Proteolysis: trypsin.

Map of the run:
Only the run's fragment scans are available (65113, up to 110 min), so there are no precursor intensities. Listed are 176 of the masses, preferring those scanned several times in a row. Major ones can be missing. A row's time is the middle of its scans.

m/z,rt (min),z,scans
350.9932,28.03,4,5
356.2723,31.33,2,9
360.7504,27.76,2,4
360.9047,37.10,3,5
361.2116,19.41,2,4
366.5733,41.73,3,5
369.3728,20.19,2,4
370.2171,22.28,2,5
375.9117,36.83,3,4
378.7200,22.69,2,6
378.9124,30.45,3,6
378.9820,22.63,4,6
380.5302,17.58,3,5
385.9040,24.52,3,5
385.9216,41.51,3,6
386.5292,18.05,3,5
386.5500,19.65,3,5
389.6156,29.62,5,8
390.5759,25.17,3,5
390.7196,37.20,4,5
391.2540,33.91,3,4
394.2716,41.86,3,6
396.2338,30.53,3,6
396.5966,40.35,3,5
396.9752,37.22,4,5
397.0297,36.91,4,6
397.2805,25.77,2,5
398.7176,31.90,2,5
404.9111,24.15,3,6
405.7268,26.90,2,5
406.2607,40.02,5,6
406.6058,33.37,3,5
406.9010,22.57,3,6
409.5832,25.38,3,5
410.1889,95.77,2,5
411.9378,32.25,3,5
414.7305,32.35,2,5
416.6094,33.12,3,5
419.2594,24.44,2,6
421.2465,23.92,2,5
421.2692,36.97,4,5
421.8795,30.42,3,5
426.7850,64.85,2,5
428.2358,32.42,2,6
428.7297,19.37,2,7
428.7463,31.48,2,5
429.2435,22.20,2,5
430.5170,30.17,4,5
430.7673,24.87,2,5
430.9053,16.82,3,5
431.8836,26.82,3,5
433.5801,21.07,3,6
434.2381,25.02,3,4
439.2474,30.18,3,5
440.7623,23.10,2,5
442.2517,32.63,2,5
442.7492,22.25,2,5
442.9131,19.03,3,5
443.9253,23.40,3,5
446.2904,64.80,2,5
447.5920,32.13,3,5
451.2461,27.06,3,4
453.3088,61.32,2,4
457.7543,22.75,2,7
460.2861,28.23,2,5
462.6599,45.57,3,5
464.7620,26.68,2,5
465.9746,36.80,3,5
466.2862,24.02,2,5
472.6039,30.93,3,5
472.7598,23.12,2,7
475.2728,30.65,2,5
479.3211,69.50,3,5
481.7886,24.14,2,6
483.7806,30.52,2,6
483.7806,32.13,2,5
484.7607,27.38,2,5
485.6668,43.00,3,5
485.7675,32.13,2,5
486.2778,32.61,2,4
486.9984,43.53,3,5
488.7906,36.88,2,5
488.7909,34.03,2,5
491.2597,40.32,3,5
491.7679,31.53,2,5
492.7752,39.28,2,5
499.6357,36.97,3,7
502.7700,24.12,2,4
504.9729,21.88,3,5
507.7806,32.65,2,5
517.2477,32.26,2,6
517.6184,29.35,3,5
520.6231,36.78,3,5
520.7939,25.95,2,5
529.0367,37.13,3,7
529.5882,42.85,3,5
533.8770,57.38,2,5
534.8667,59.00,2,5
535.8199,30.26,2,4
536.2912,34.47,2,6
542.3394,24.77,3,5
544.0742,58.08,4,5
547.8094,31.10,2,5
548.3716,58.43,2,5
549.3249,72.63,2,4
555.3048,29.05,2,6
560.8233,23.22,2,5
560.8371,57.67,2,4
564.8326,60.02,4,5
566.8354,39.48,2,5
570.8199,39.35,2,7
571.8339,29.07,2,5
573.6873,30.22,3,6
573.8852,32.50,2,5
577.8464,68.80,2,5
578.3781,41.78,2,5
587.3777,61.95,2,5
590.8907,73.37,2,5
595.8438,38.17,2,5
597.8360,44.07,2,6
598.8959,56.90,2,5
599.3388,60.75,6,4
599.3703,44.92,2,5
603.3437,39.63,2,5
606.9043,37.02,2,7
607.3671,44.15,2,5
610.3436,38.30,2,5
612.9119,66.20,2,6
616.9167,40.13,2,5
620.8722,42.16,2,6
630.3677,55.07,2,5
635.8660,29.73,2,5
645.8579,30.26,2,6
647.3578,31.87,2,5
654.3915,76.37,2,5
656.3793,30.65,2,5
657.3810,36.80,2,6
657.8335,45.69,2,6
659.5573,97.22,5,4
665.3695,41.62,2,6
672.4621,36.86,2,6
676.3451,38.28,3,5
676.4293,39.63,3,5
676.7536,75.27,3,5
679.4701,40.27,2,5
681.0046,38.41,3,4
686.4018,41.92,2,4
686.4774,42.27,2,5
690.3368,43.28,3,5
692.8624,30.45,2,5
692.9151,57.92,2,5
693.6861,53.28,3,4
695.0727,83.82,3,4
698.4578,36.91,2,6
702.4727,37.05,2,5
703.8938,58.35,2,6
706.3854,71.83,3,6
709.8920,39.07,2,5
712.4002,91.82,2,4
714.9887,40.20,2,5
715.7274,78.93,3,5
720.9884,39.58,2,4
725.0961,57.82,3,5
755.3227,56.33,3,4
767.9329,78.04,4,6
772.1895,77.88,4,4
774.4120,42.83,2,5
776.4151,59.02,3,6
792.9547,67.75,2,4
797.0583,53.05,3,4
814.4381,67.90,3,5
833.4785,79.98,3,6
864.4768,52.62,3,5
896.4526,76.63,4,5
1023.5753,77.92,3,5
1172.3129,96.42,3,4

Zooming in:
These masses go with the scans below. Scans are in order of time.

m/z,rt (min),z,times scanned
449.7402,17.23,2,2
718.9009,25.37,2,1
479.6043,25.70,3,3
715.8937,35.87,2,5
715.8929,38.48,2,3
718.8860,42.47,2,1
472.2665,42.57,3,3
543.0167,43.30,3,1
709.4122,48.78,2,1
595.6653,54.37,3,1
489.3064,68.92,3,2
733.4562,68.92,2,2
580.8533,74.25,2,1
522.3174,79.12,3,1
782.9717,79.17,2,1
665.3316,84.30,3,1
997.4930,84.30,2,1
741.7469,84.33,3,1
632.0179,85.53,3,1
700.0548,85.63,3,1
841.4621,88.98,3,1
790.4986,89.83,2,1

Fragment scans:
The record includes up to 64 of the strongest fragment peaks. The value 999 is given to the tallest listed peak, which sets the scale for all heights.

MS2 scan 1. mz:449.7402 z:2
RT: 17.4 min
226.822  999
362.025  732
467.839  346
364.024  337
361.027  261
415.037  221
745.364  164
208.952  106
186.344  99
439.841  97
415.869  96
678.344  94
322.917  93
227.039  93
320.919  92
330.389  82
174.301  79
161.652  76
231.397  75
Leading candidate: no peptide assigned

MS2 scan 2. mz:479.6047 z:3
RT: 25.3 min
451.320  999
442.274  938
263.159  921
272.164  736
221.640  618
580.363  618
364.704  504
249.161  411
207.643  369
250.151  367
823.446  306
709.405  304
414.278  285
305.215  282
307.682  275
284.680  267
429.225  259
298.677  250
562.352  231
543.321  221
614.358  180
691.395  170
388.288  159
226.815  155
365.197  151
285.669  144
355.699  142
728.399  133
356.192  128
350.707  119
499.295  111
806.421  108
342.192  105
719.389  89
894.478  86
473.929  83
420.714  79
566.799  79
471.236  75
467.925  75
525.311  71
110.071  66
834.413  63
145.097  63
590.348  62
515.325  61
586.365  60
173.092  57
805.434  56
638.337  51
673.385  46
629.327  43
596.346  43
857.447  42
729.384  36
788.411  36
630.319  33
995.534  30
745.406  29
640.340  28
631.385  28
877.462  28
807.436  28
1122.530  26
Leading candidate: [TMTpro]-HTANEEK[TMTpro]
Estimated confidence: very high, 99%
Annotated peaks:
y(1) 451.320
y(2) 580.363
y(3) 709.405
y(4) 823.446
y(5) 894.478
y(6) 995.534
b(1) 442.274
b(1)++ 221.640
b(2) 543.321
b(2)++ 272.164
b(3) 614.358
b(3)++ 307.682
b(4) 728.399
b(4)++ 364.704
b(5) 857.447
b(5)++ 429.225
y(2)-H2O 562.352
y(3)-H2O 691.395
y(4)-H2O 805.434
y(4)-NH3 806.421
y(5)-NH3 877.462
b(2)-H2O 525.311
b(2)-H2O++ 263.159
b(3)-H2O 596.346
b(3)-H2O++ 298.677
b(4)-H2O++ 355.699
b(4)-NH3++ 356.192
b(5)-NH3++ 420.714
a(1) 414.278
a(2) 515.325
a(3) 586.365
prec-NH3+++ 473.929
internal TA-CO 145.097
internal TA 173.092
imm H 110.071
tag ion 305.215

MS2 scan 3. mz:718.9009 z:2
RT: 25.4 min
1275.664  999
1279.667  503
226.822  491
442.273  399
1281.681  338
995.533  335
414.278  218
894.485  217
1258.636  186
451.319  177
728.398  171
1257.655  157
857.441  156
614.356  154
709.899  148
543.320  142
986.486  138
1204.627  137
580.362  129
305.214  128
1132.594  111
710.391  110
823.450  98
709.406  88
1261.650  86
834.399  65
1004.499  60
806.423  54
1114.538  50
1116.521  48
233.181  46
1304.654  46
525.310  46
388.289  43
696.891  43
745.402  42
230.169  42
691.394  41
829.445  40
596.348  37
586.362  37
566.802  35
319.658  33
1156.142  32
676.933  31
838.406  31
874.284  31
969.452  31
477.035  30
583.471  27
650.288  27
The same neutral mass as scan 2, in a different charge state and at about the same time. The peaks in common include that scan's b(4), b(5), y(1), y(2), y(3), y(4), y(5) and y(6).
Leading candidate: [TMTpro]-HTANEEK[TMTpro]
Estimated confidence: very high, 99%
Annotated peaks:
y(1) 451.319
y(2) 580.362
y(3) 709.406
y(4) 823.450
y(5) 894.485
y(6) 995.533
b(1) 442.273
b(2) 543.320
b(3) 614.356
b(4) 728.398
b(5) 857.441
b(6) 986.486
y(3)-H2O 691.394
y(4)-NH3 806.423
b(2)-H2O 525.310
b(3)-H2O 596.348
b(6)-NH3 969.452
a(1) 414.278
a(3) 586.362
a(5) 829.445
prec-H2O++ 709.899
prec-NH3++ 710.391
tag ion 305.214

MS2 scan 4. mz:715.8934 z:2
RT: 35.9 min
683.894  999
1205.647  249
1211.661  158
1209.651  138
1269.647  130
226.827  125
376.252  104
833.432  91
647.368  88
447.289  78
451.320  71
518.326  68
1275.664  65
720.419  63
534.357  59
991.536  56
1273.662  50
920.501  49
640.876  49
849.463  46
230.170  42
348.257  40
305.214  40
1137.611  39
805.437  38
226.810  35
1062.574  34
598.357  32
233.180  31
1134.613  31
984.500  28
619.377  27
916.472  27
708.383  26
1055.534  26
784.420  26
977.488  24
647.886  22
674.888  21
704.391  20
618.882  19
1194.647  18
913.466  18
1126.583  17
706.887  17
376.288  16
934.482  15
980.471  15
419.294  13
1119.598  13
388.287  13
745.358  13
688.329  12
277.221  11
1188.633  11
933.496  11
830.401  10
Leading candidate: [TMTpro]-AAAEGEM[Oxidation]K[TMTpro]
Estimated confidence: very high, 99%
Annotated peaks:
y(1) 451.320
y(2) 598.357
y(4) 784.420
y(5) 913.466
y(6) 984.500
y(7) 1055.534
b(1) 376.252
b(2) 447.289
b(3) 518.326
b(4) 647.368
b(5) 704.391
b(6) 833.432
b(7) 980.471
y(2)-CH4SO 534.357
y(4)-CH4SO 720.419
y(5)-CH4SO 849.463
y(6)-CH4SO 920.501
y(7)-CH4SO 991.536
b(7)-CH4SO 916.472
a(1) 348.257
a(2) 419.294
a(4) 619.377
a(6) 805.437
prec-CH4SO++ 683.894
prec-H2O++ 706.887
tag ion 305.214

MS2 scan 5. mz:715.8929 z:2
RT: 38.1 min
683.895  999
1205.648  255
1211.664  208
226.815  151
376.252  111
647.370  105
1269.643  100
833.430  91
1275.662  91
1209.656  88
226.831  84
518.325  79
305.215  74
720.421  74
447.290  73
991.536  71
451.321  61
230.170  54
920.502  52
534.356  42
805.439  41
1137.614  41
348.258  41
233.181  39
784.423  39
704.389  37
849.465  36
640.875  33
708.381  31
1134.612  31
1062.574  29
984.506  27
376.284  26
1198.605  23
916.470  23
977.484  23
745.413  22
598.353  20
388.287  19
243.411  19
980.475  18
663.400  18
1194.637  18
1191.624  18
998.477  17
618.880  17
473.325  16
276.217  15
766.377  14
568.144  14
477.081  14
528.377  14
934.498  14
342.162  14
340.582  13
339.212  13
The same precursor as scan 4, but 2 min later. The peaks in common include that scan's b(4), b(5), b(6), b(7), y(1), y(2), y(4) and y(6).
Leading candidate: [TMTpro]-AAAEGEM[Oxidation]K[TMTpro]
Estimated confidence: very high, 99%
Annotated peaks:
y(1) 451.321
y(2) 598.353
y(4) 784.423
y(6) 984.506
b(1) 376.252
b(2) 447.290
b(3) 518.325
b(4) 647.370
b(5) 704.389
b(6) 833.430
b(7) 980.475
y(2)-CH4SO 534.356
y(3)-CH4SO 663.400
y(4)-CH4SO 720.421
y(5)-CH4SO 849.465
y(6)-CH4SO 920.502
y(7)-CH4SO 991.536
b(7)-CH4SO 916.470
a(1) 348.258
a(6) 805.439
prec-CH4SO++ 683.895
tag ion 305.215

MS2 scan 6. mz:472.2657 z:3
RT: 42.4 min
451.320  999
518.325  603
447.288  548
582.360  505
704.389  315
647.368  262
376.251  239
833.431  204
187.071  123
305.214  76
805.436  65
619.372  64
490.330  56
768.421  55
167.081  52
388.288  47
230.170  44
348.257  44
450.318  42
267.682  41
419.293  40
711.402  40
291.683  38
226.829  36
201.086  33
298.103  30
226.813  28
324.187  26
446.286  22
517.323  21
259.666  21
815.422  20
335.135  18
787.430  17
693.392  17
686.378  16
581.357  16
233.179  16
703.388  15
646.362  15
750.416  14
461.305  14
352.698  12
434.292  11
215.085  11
Compared with scan 5, this peptide measures about 16.00 Da lighter. Shared peaks include that scan's b(1), b(2), b(3), b(4), b(5), b(6) and y(1). Moved by the same mass: scan 5's y(2) to 582.360, y(4) to 768.421.
Leading candidate: [TMTpro]-AAAEGEMK[TMTpro]
Estimated confidence: very high, 99%
Annotated peaks:
y(1) 451.320
y(2) 582.360
y(2)++ 291.683
y(3) 711.402
y(4) 768.421
b(1) 376.251
b(2) 447.288
b(3) 518.325
b(4) 647.368
b(5) 704.389
b(6) 833.431
y(1)-NH3 434.292
y(3)-H2O 693.392
y(4)-H2O 750.416
b(5)-H2O 686.378
b(6)-H2O 815.422
a(1) 348.257
a(2) 419.293
a(3) 490.330
a(4) 619.372
a(6) 805.436
internal EG 187.071
internal AE 201.086
tag ion 305.214

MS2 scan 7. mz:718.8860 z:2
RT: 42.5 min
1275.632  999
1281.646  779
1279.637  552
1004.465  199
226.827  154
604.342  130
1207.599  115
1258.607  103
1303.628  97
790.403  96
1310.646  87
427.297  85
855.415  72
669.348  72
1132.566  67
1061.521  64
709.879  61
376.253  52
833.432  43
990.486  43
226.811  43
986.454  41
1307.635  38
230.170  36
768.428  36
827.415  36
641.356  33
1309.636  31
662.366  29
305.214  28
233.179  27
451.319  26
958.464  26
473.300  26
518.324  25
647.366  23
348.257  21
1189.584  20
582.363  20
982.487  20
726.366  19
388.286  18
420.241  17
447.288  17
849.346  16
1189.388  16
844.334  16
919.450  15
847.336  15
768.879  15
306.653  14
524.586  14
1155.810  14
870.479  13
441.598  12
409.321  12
Leading candidate: [TMTpro]-AAAEGEMK[TMTpro] + a sodium ion in place of a proton (+21.982 Da) (site open)
Estimated confidence: low, 40%
Annotated peaks:
y(1) 451.319
y(2) 582.363
y(4) 768.428
y(5) 919.450
y(6) 990.486
y(7) 1061.521
b(1) 376.253
b(2) 447.288
b(3) 518.324
b(4) 669.348
b(5) 726.366
b(6) 855.415
b(7) 986.454
a(1) 348.257
a(4) 641.356
a(6) 827.415
a(7) 958.464
prec-H2O++ 709.879
tag ion 305.214

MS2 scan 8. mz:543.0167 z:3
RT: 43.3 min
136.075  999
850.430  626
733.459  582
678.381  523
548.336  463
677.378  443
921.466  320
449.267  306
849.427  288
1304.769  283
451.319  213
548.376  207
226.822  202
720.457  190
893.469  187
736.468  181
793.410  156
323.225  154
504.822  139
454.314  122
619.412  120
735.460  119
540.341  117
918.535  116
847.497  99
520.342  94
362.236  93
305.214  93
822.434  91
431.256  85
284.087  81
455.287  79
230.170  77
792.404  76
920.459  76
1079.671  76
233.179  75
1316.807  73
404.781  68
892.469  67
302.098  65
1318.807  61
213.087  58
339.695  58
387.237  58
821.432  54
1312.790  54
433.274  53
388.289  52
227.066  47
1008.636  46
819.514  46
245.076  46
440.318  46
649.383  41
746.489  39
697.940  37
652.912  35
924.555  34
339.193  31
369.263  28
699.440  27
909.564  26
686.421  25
Leading candidate: [TMTpro]-K[TMTpro]EAAAPK[TMTpro]
Estimated confidence: high, 90%
Annotated peaks:
y(1) 451.319
y(2) 548.376
y(3) 619.412
b(1)++ 369.263
b(4) 1008.636
b(4)++ 504.822
b(5) 1079.671
b(5)++ 540.341
tag ion 305.214

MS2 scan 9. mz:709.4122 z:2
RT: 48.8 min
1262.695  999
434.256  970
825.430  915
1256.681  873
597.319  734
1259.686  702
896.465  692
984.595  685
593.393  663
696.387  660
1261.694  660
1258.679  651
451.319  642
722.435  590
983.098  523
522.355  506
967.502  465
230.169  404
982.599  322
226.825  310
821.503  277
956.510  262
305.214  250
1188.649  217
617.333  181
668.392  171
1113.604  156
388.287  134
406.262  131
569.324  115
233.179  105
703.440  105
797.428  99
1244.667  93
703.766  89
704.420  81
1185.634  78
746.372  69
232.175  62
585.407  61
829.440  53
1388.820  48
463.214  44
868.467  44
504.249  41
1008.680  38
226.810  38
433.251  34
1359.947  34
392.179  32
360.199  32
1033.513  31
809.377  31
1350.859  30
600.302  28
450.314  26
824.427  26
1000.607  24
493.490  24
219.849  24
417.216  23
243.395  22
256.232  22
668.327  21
Leading candidate: [TMTpro]-EYVEAAK[TMTpro]
Estimated confidence: very high, 99%
Annotated peaks:
y(1) 451.319
y(2) 522.355
y(3) 593.393
y(4) 722.435
y(5) 821.503
b(1) 434.256
b(2) 597.319
b(3) 696.387
b(4) 825.430
b(5) 896.465
b(6) 967.502
y(4)-H2O 704.420
a(1) 406.262
a(2) 569.324
a(3) 668.392
a(5) 868.467
internal YVE 392.179
internal YVEA 463.214
tag ion 305.214

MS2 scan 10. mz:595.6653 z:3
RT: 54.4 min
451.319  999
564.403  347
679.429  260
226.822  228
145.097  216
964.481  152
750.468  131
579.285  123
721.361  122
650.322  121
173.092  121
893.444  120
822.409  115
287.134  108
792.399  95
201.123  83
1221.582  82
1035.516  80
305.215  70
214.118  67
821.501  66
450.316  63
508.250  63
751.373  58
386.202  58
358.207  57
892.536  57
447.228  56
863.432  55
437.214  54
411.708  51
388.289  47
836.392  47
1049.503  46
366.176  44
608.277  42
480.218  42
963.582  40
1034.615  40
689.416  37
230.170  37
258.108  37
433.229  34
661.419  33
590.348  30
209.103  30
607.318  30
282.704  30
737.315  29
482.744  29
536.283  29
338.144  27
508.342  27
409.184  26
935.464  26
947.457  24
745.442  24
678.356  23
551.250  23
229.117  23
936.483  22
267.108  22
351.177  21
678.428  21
Leading candidate: TANVVEHAAAAADLK[TMTpro]
Estimated confidence: very high, 99%
Annotated peaks:
y(1) 451.319
y(2) 564.403
y(2)++ 282.704
y(3) 679.429
y(4) 750.468
y(5) 821.501
y(6) 892.536
y(7) 963.582
y(8) 1034.615
b(2) 173.092
b(3) 287.134
b(4) 386.202
b(7) 751.373
b(8) 822.409
b(8)++ 411.708
b(9) 893.444
b(9)++ 447.228
b(10) 964.481
b(10)++ 482.744
b(11) 1035.516
b(13) 1221.582
y(3)-H2O 661.419
b(10)-NH3 947.457
a(2) 145.097
a(4) 358.207
a(10) 936.483
internal VE-CO 201.123
internal HA 209.103
internal NV 214.118
internal VE 229.117
internal AAD 258.108
internal EH 267.108
internal EHA 338.144
internal HAAA 351.177
internal VEH 366.176
internal EHAA 409.184
internal VEHA 437.214
tag ion 305.215

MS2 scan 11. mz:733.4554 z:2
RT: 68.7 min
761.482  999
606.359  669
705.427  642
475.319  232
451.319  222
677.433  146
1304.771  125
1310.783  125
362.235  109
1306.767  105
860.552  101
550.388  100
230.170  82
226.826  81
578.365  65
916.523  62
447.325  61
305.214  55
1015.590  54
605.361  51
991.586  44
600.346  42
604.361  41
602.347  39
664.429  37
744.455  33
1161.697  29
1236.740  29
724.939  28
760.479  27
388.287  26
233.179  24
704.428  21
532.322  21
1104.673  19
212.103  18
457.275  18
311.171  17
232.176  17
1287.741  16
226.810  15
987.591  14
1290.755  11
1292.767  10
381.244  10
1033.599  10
Leading candidate: [TMTpro]-GLMVPNVK[TMTpro]
Estimated confidence: very high, 99%
Annotated peaks:
y(1) 451.319
y(2) 550.388
y(3) 664.429
y(4) 761.482
y(4)++ 381.244
y(5) 860.552
y(6) 991.586
y(7) 1104.673
b(1) 362.235
b(2) 475.319
b(3) 606.359
b(4) 705.427
b(6) 916.523
b(7) 1015.590
y(4)-NH3 744.455
a(2) 447.325
a(3) 578.365
a(4) 677.433
a(7) 987.591
prec-NH3++ 724.939
internal PN 212.103
internal VPN 311.171
tag ion 305.214

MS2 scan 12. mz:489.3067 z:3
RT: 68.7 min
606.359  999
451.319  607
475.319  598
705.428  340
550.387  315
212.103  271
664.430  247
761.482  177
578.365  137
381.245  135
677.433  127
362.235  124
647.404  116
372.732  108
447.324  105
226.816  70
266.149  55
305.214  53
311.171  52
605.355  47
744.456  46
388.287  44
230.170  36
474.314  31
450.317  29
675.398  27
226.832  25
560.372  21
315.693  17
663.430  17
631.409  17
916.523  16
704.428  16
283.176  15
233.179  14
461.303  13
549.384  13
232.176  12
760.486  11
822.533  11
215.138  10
The same neutral mass as scan 11, in a different charge state and at about the same time. Shared peaks include that scan's b(3), b(4), b(6), y(1), y(2), y(3), y(4) and y(4)++.
Leading candidate: [TMTpro]-GLMVPNVK[TMTpro]
Estimated confidence: very high, 99%
Annotated peaks:
y(1) 451.319
y(2) 550.387
y(3) 664.430
y(4) 761.482
y(4)++ 381.245
b(1) 362.235
b(2) 475.319
b(3) 606.359
b(4) 705.428
b(6) 916.523
y(3)-NH3 647.404
y(4)-NH3 744.456
y(4)-NH3++ 372.732
a(2) 447.324
a(3) 578.365
a(4) 677.433
internal PN 212.103
internal VPN 311.171
tag ion 305.214

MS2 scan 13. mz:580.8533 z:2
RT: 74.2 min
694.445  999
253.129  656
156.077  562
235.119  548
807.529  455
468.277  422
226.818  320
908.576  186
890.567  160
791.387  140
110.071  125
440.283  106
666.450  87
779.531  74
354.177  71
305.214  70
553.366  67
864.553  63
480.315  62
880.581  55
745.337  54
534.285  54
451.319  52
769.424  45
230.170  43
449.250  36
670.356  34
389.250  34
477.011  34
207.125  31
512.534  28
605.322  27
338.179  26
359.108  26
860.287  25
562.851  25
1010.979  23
Leading candidate: [TMTpro]-YLLLTPH
Estimated confidence: very high, 98%
Annotated peaks:
y(1) 156.077
y(2) 253.129
y(3) 354.177
b(1) 468.277
b(3) 694.445
b(4) 807.529
b(5) 908.576
y(2)-H2O 235.119
y(4)-H2O 449.250
b(5)-H2O 890.567
a(1) 440.283
a(2) 553.366
a(3) 666.450
a(4) 779.531
a(5) 880.581
imm H 110.071
tag ion 305.214

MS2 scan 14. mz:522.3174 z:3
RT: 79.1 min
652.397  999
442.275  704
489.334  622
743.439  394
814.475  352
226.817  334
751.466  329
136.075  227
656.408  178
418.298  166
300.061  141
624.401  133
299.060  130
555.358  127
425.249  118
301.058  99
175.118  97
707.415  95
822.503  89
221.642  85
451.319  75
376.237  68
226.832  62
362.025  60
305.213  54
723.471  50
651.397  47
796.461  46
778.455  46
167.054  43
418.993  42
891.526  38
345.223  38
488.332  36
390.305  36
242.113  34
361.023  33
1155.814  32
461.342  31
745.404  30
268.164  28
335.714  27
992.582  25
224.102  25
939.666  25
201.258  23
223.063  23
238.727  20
Leading candidate: [TMTpro]-LAYVASTLPAVR
Estimated confidence: very high, 99%
Annotated peaks:
y(1) 175.118
y(3) 345.223
y(4) 442.275
y(4)++ 221.642
y(5) 555.358
y(6) 656.408
y(7) 743.439
y(8) 814.475
b(1) 418.298
b(2) 489.334
b(3) 652.397
b(4) 751.466
b(5) 822.503
y(4)-NH3 425.249
y(8)-H2O 796.461
b(6)-H2O 891.526
a(1) 390.305
a(2) 461.342
a(3) 624.401
a(4) 723.471
internal PAV 268.164
imm Y 136.075
tag ion 305.213

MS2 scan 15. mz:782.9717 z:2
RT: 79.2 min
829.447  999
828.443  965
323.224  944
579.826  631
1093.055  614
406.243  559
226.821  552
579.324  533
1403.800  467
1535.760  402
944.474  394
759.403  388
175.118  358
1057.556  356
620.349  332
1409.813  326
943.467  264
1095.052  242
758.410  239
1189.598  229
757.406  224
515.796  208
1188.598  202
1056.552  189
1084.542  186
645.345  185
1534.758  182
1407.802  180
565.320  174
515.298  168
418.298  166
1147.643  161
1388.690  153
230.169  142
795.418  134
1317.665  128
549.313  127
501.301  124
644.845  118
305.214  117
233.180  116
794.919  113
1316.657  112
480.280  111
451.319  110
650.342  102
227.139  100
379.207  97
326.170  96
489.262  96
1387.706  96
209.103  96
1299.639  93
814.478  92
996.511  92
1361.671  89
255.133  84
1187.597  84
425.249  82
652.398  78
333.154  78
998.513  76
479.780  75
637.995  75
The same neutral mass as scan 14, at another charge and at about the same time. The peaks in common include scan 14's b(1), b(3), y(1) and y(8).
Leading candidate: [TMTpro]-LAYVASTLPAVR
Estimated confidence: high, 90%
Annotated peaks:
y(1) 175.118
y(8) 814.478
y(11) 1147.643
b(1) 418.298
b(3) 652.398
y(4)-NH3 425.249
y(11)-H2O++ 565.320
tag ion 305.214

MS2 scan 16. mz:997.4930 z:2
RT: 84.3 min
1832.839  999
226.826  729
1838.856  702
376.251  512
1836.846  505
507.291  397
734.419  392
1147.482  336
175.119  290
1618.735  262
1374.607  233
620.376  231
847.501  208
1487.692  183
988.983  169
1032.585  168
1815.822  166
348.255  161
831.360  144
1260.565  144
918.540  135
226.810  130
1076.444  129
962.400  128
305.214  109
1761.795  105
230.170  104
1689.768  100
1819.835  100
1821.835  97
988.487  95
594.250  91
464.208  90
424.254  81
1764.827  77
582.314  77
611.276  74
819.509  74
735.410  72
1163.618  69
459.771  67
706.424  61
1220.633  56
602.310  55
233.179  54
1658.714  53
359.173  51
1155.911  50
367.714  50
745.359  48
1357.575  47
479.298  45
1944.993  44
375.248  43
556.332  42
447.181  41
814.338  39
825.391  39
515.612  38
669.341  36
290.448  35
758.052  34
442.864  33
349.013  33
Leading candidate: [TMTpro]-AMLNIANMGYFSSDR
Estimated confidence: very high, 99%
Annotated peaks:
y(1) 175.119
y(4) 464.208
y(5) 611.276
y(7) 831.360
y(8) 962.400
y(9) 1076.444
y(10) 1147.482
y(11) 1260.565
y(12) 1374.607
y(13) 1487.692
y(14) 1618.735
b(1) 376.251
b(2) 507.291
b(3) 620.376
b(4) 734.419
b(5) 847.501
b(6) 918.540
b(7) 1032.585
b(8) 1163.618
b(9) 1220.633
y(4)-NH3 447.181
y(5)-NH3 594.250
y(7)-NH3 814.338
y(12)-NH3 1357.575
a(1) 348.255
a(2) 479.298
a(4) 706.424
a(5) 819.509
prec-H2O++ 988.487
prec-NH3++ 988.983
internal MLN 359.173
tag ion 305.214

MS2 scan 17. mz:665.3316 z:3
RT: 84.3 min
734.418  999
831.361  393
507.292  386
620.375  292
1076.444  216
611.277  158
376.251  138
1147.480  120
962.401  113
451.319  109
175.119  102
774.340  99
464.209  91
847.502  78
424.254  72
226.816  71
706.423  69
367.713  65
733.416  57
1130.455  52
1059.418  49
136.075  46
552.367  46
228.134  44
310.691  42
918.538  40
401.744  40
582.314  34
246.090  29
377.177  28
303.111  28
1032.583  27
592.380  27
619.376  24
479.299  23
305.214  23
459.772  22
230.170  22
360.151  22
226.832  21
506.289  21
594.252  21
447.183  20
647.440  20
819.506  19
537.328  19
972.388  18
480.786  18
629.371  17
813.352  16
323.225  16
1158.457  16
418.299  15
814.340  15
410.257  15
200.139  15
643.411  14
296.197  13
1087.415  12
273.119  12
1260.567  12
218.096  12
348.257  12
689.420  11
Same neutral mass as scan 16, in a different charge state and at about the same time. Recurring here: that scan's y(1), y(4), y(5), y(7), y(8), y(9), y(10) and y(11).
Leading candidate: [TMTpro]-AMLNIANMGYFSSDR
Estimated confidence: very high, 99%
Annotated peaks:
y(1) 175.119
y(3) 377.177
y(4) 464.209
y(5) 611.277
y(6) 774.340
y(7) 831.361
y(8) 962.401
y(9) 1076.444
y(10) 1147.480
y(11) 1260.567
b(1) 376.251
b(2) 507.292
b(3) 620.375
b(4) 734.418
b(5) 847.502
b(6) 918.538
b(7) 1032.583
y(2)-NH3 273.119
y(3)-NH3 360.151
y(4)-NH3 447.183
y(5)-NH3 594.252
y(7)-H2O 813.352
y(7)-NH3 814.340
y(9)-NH3 1059.418
y(10)-NH3 1130.455
a(1) 348.257
a(2) 479.299
a(3) 592.380
a(4) 706.423
a(5) 819.506
internal LN-CO 200.139
internal NM-CO 218.096
internal LN 228.134
internal NM 246.090
internal NMG 303.111
imm Y 136.075
tag ion 305.214

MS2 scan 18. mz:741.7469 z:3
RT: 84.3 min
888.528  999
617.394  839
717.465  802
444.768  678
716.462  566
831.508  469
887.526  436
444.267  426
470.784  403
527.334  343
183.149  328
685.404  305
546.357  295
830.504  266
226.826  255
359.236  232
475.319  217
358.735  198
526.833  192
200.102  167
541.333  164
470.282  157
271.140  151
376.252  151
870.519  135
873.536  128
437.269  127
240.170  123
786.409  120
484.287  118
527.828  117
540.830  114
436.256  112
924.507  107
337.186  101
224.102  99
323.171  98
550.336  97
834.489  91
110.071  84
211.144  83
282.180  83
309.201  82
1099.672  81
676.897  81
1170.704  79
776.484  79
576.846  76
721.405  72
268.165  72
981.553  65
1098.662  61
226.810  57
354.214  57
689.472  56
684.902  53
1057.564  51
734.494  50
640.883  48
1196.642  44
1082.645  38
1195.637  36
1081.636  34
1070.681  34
Leading candidate: [TMTpro]-SLSELFMTHPPLDK[TMTpro]
Estimated confidence: high, 90%
Annotated peaks:
y(4) 776.484
y(5) 873.536
y(5)++ 437.269
b(4) 721.405
b(5) 834.489
b(6) 981.553
b(8)-H2O 1195.637
imm H 110.071
b(8)-H2O isotope 1196.642

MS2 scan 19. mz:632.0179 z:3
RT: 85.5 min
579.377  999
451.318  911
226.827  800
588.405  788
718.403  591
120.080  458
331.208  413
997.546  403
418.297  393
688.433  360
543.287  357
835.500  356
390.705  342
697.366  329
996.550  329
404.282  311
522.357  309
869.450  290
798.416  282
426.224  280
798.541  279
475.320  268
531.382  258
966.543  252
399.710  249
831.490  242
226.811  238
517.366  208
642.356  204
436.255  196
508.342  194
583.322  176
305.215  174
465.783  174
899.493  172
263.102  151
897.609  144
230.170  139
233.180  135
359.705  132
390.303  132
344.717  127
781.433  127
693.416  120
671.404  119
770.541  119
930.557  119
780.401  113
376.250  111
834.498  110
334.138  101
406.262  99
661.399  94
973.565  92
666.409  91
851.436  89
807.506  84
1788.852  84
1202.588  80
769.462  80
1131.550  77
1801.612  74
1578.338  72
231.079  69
Leading candidate: [TMTpro]-MFNTAFDALGAK[TMTpro]
Estimated confidence: very high, 99%
Annotated peaks:
y(1) 451.318
y(2) 522.357
y(3) 579.377
b(1) 436.255
b(2) 583.322
b(3) 697.366
b(4) 798.416
b(5) 869.450
b(7) 1131.550
b(8) 1202.588
b(4)-H2O 780.401
b(5)-H2O 851.436
internal AFD 334.138
imm F 120.080
tag ion 305.215

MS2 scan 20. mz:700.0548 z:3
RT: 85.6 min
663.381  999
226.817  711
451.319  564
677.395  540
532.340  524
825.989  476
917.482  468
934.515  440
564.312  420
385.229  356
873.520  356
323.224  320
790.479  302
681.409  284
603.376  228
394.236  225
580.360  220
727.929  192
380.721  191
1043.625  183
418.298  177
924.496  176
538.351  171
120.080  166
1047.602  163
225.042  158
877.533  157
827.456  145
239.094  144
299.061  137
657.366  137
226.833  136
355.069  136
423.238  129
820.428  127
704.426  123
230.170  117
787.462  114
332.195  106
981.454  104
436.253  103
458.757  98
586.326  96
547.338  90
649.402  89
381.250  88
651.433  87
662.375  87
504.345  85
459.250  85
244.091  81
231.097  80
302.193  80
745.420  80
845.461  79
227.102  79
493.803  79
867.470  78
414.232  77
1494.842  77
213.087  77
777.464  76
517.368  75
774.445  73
Leading candidate: [TMTpro]-NLMPLLGMGGETEK[TMTpro]
Estimated confidence: very high, 98%
Annotated peaks:
y(1) 451.319
y(2) 580.360
y(3) 681.409
y(5) 867.470
y(6) 924.496
b(2) 532.340
b(3) 663.381
b(5) 873.520
b(7) 1043.625
a(2) 504.345
internal GGE 244.091
internal PLLG 381.250
Likely interfering peptide: [TMTpro]-MQIIFQDPYASLNPR/3 at m/z 699.71, with b(2) 564.312, y(5) 586.326, y(6) 657.366, b(3) 677.395, b(4) 790.479, y(7) 820.428, y(8) 917.482

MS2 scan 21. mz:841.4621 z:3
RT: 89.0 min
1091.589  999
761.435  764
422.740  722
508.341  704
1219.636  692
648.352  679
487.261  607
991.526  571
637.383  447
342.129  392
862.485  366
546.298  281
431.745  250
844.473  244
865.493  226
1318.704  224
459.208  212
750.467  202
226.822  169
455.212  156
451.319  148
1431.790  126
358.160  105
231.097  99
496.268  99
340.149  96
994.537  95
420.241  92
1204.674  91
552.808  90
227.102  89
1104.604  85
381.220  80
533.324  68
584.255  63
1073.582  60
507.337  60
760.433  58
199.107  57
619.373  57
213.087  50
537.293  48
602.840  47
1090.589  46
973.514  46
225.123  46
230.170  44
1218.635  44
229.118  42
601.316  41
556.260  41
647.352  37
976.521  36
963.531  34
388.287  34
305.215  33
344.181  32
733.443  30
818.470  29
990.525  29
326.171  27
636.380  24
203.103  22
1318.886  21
Leading candidate: [TMTpro]-DLDITELDVLPEDLEGK[TMTpro]
Estimated confidence: very high, 99%
Annotated peaks:
y(1) 451.319
y(2) 508.341
y(3) 637.383
y(4) 750.467
y(5) 865.493
y(6) 994.537
y(7) 1091.589
y(7)++ 546.298
y(8) 1204.674
y(8)++ 602.840
b(1) 420.241
b(2) 533.324
b(3) 648.352
b(4) 761.435
b(5) 862.485
b(6) 991.526
b(7) 1104.604
b(8) 1219.636
b(9) 1318.704
b(10) 1431.790
y(3)-H2O 619.373
y(4)-NH3 733.443
y(6)-H2O 976.521
y(7)-H2O 1073.582
y(7)-H2O++ 537.293
b(5)-H2O 844.473
b(6)-H2O 973.514
a(6) 963.531
internal PE-CO 199.107
internal TE-CO 203.103
internal TE-H2O 213.087
internal PE 227.102
internal LD 229.118
internal TE 231.097
internal ITE-H2O 326.171
internal ELD-H2O 340.149
internal PED 342.129
internal ITE 344.181
internal ELD 358.160
internal LPED 455.212
internal DITE 459.208
internal PEDLE 584.255
tag ion 305.215

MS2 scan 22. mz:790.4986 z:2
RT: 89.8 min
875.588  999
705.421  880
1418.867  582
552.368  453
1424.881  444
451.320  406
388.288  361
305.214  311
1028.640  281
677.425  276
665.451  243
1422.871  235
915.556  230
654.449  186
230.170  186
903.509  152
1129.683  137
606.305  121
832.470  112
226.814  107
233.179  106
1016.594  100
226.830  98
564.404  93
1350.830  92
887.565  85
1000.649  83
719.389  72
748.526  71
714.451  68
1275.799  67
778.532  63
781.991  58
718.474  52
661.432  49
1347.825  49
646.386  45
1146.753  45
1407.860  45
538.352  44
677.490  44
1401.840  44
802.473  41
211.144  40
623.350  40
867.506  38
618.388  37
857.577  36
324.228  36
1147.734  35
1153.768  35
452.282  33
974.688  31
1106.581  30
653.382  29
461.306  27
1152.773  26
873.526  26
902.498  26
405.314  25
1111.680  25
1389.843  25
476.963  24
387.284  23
Leading candidate: [TMTpro]-EDLGLALIK[TMTpro]
Estimated confidence: moderate, 75%
Alternatives: [TMTpro]-EDGLLALIK[TMTpro] (very low, 5%)
These differ by one swap of neighbours.
Annotated peaks (top candidate):
y(1) 451.320
y(2) 564.404
y(3) 677.490
y(4) 748.526
y(8) 1146.753
b(4) 719.389
b(5) 832.470
b(6) 903.509
b(7) 1016.594
b(8) 1129.683
b(8)-H2O 1111.680
prec-NH3++ 781.991
tag ion 305.214

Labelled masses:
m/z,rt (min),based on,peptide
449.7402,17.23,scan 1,unknown
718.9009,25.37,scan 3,[TMTpro]-HTANEEK[TMTpro]
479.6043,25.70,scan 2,[TMTpro]-HTANEEK[TMTpro]
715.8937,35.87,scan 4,[TMTpro]-AAAEGEM[Oxidation]K[TMTpro]
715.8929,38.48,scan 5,[TMTpro]-AAAEGEM[Oxidation]K[TMTpro]
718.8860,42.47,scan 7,"[TMTpro]-AAAEGEMK[TMTpro] plus a sodium ion in place of a proton (+21.982 Da), site not determined (only a guess)"
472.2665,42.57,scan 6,[TMTpro]-AAAEGEMK[TMTpro]
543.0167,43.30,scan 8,[TMTpro]-K[TMTpro]EAAAPK[TMTpro]
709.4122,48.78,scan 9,[TMTpro]-EYVEAAK[TMTpro]
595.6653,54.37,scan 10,TANVVEHAAAAADLK[TMTpro]
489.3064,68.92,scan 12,[TMTpro]-GLMVPNVK[TMTpro]
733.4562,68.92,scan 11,[TMTpro]-GLMVPNVK[TMTpro]
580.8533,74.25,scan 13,[TMTpro]-YLLLTPH
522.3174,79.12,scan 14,[TMTpro]-LAYVASTLPAVR
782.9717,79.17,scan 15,[TMTpro]-LAYVASTLPAVR
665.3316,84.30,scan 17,[TMTpro]-AMLNIANMGYFSSDR
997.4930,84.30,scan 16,[TMTpro]-AMLNIANMGYFSSDR
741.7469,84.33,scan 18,[TMTpro]-SLSELFMTHPPLDK[TMTpro]
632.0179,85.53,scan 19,[TMTpro]-MFNTAFDALGAK[TMTpro]
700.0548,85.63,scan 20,[TMTpro]-NLMPLLGMGGETEK[TMTpro]
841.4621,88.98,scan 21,[TMTpro]-DLDITELDVLPEDLEGK[TMTpro]
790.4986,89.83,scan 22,[TMTpro]-EDLGLALIK[TMTpro] (uncertain)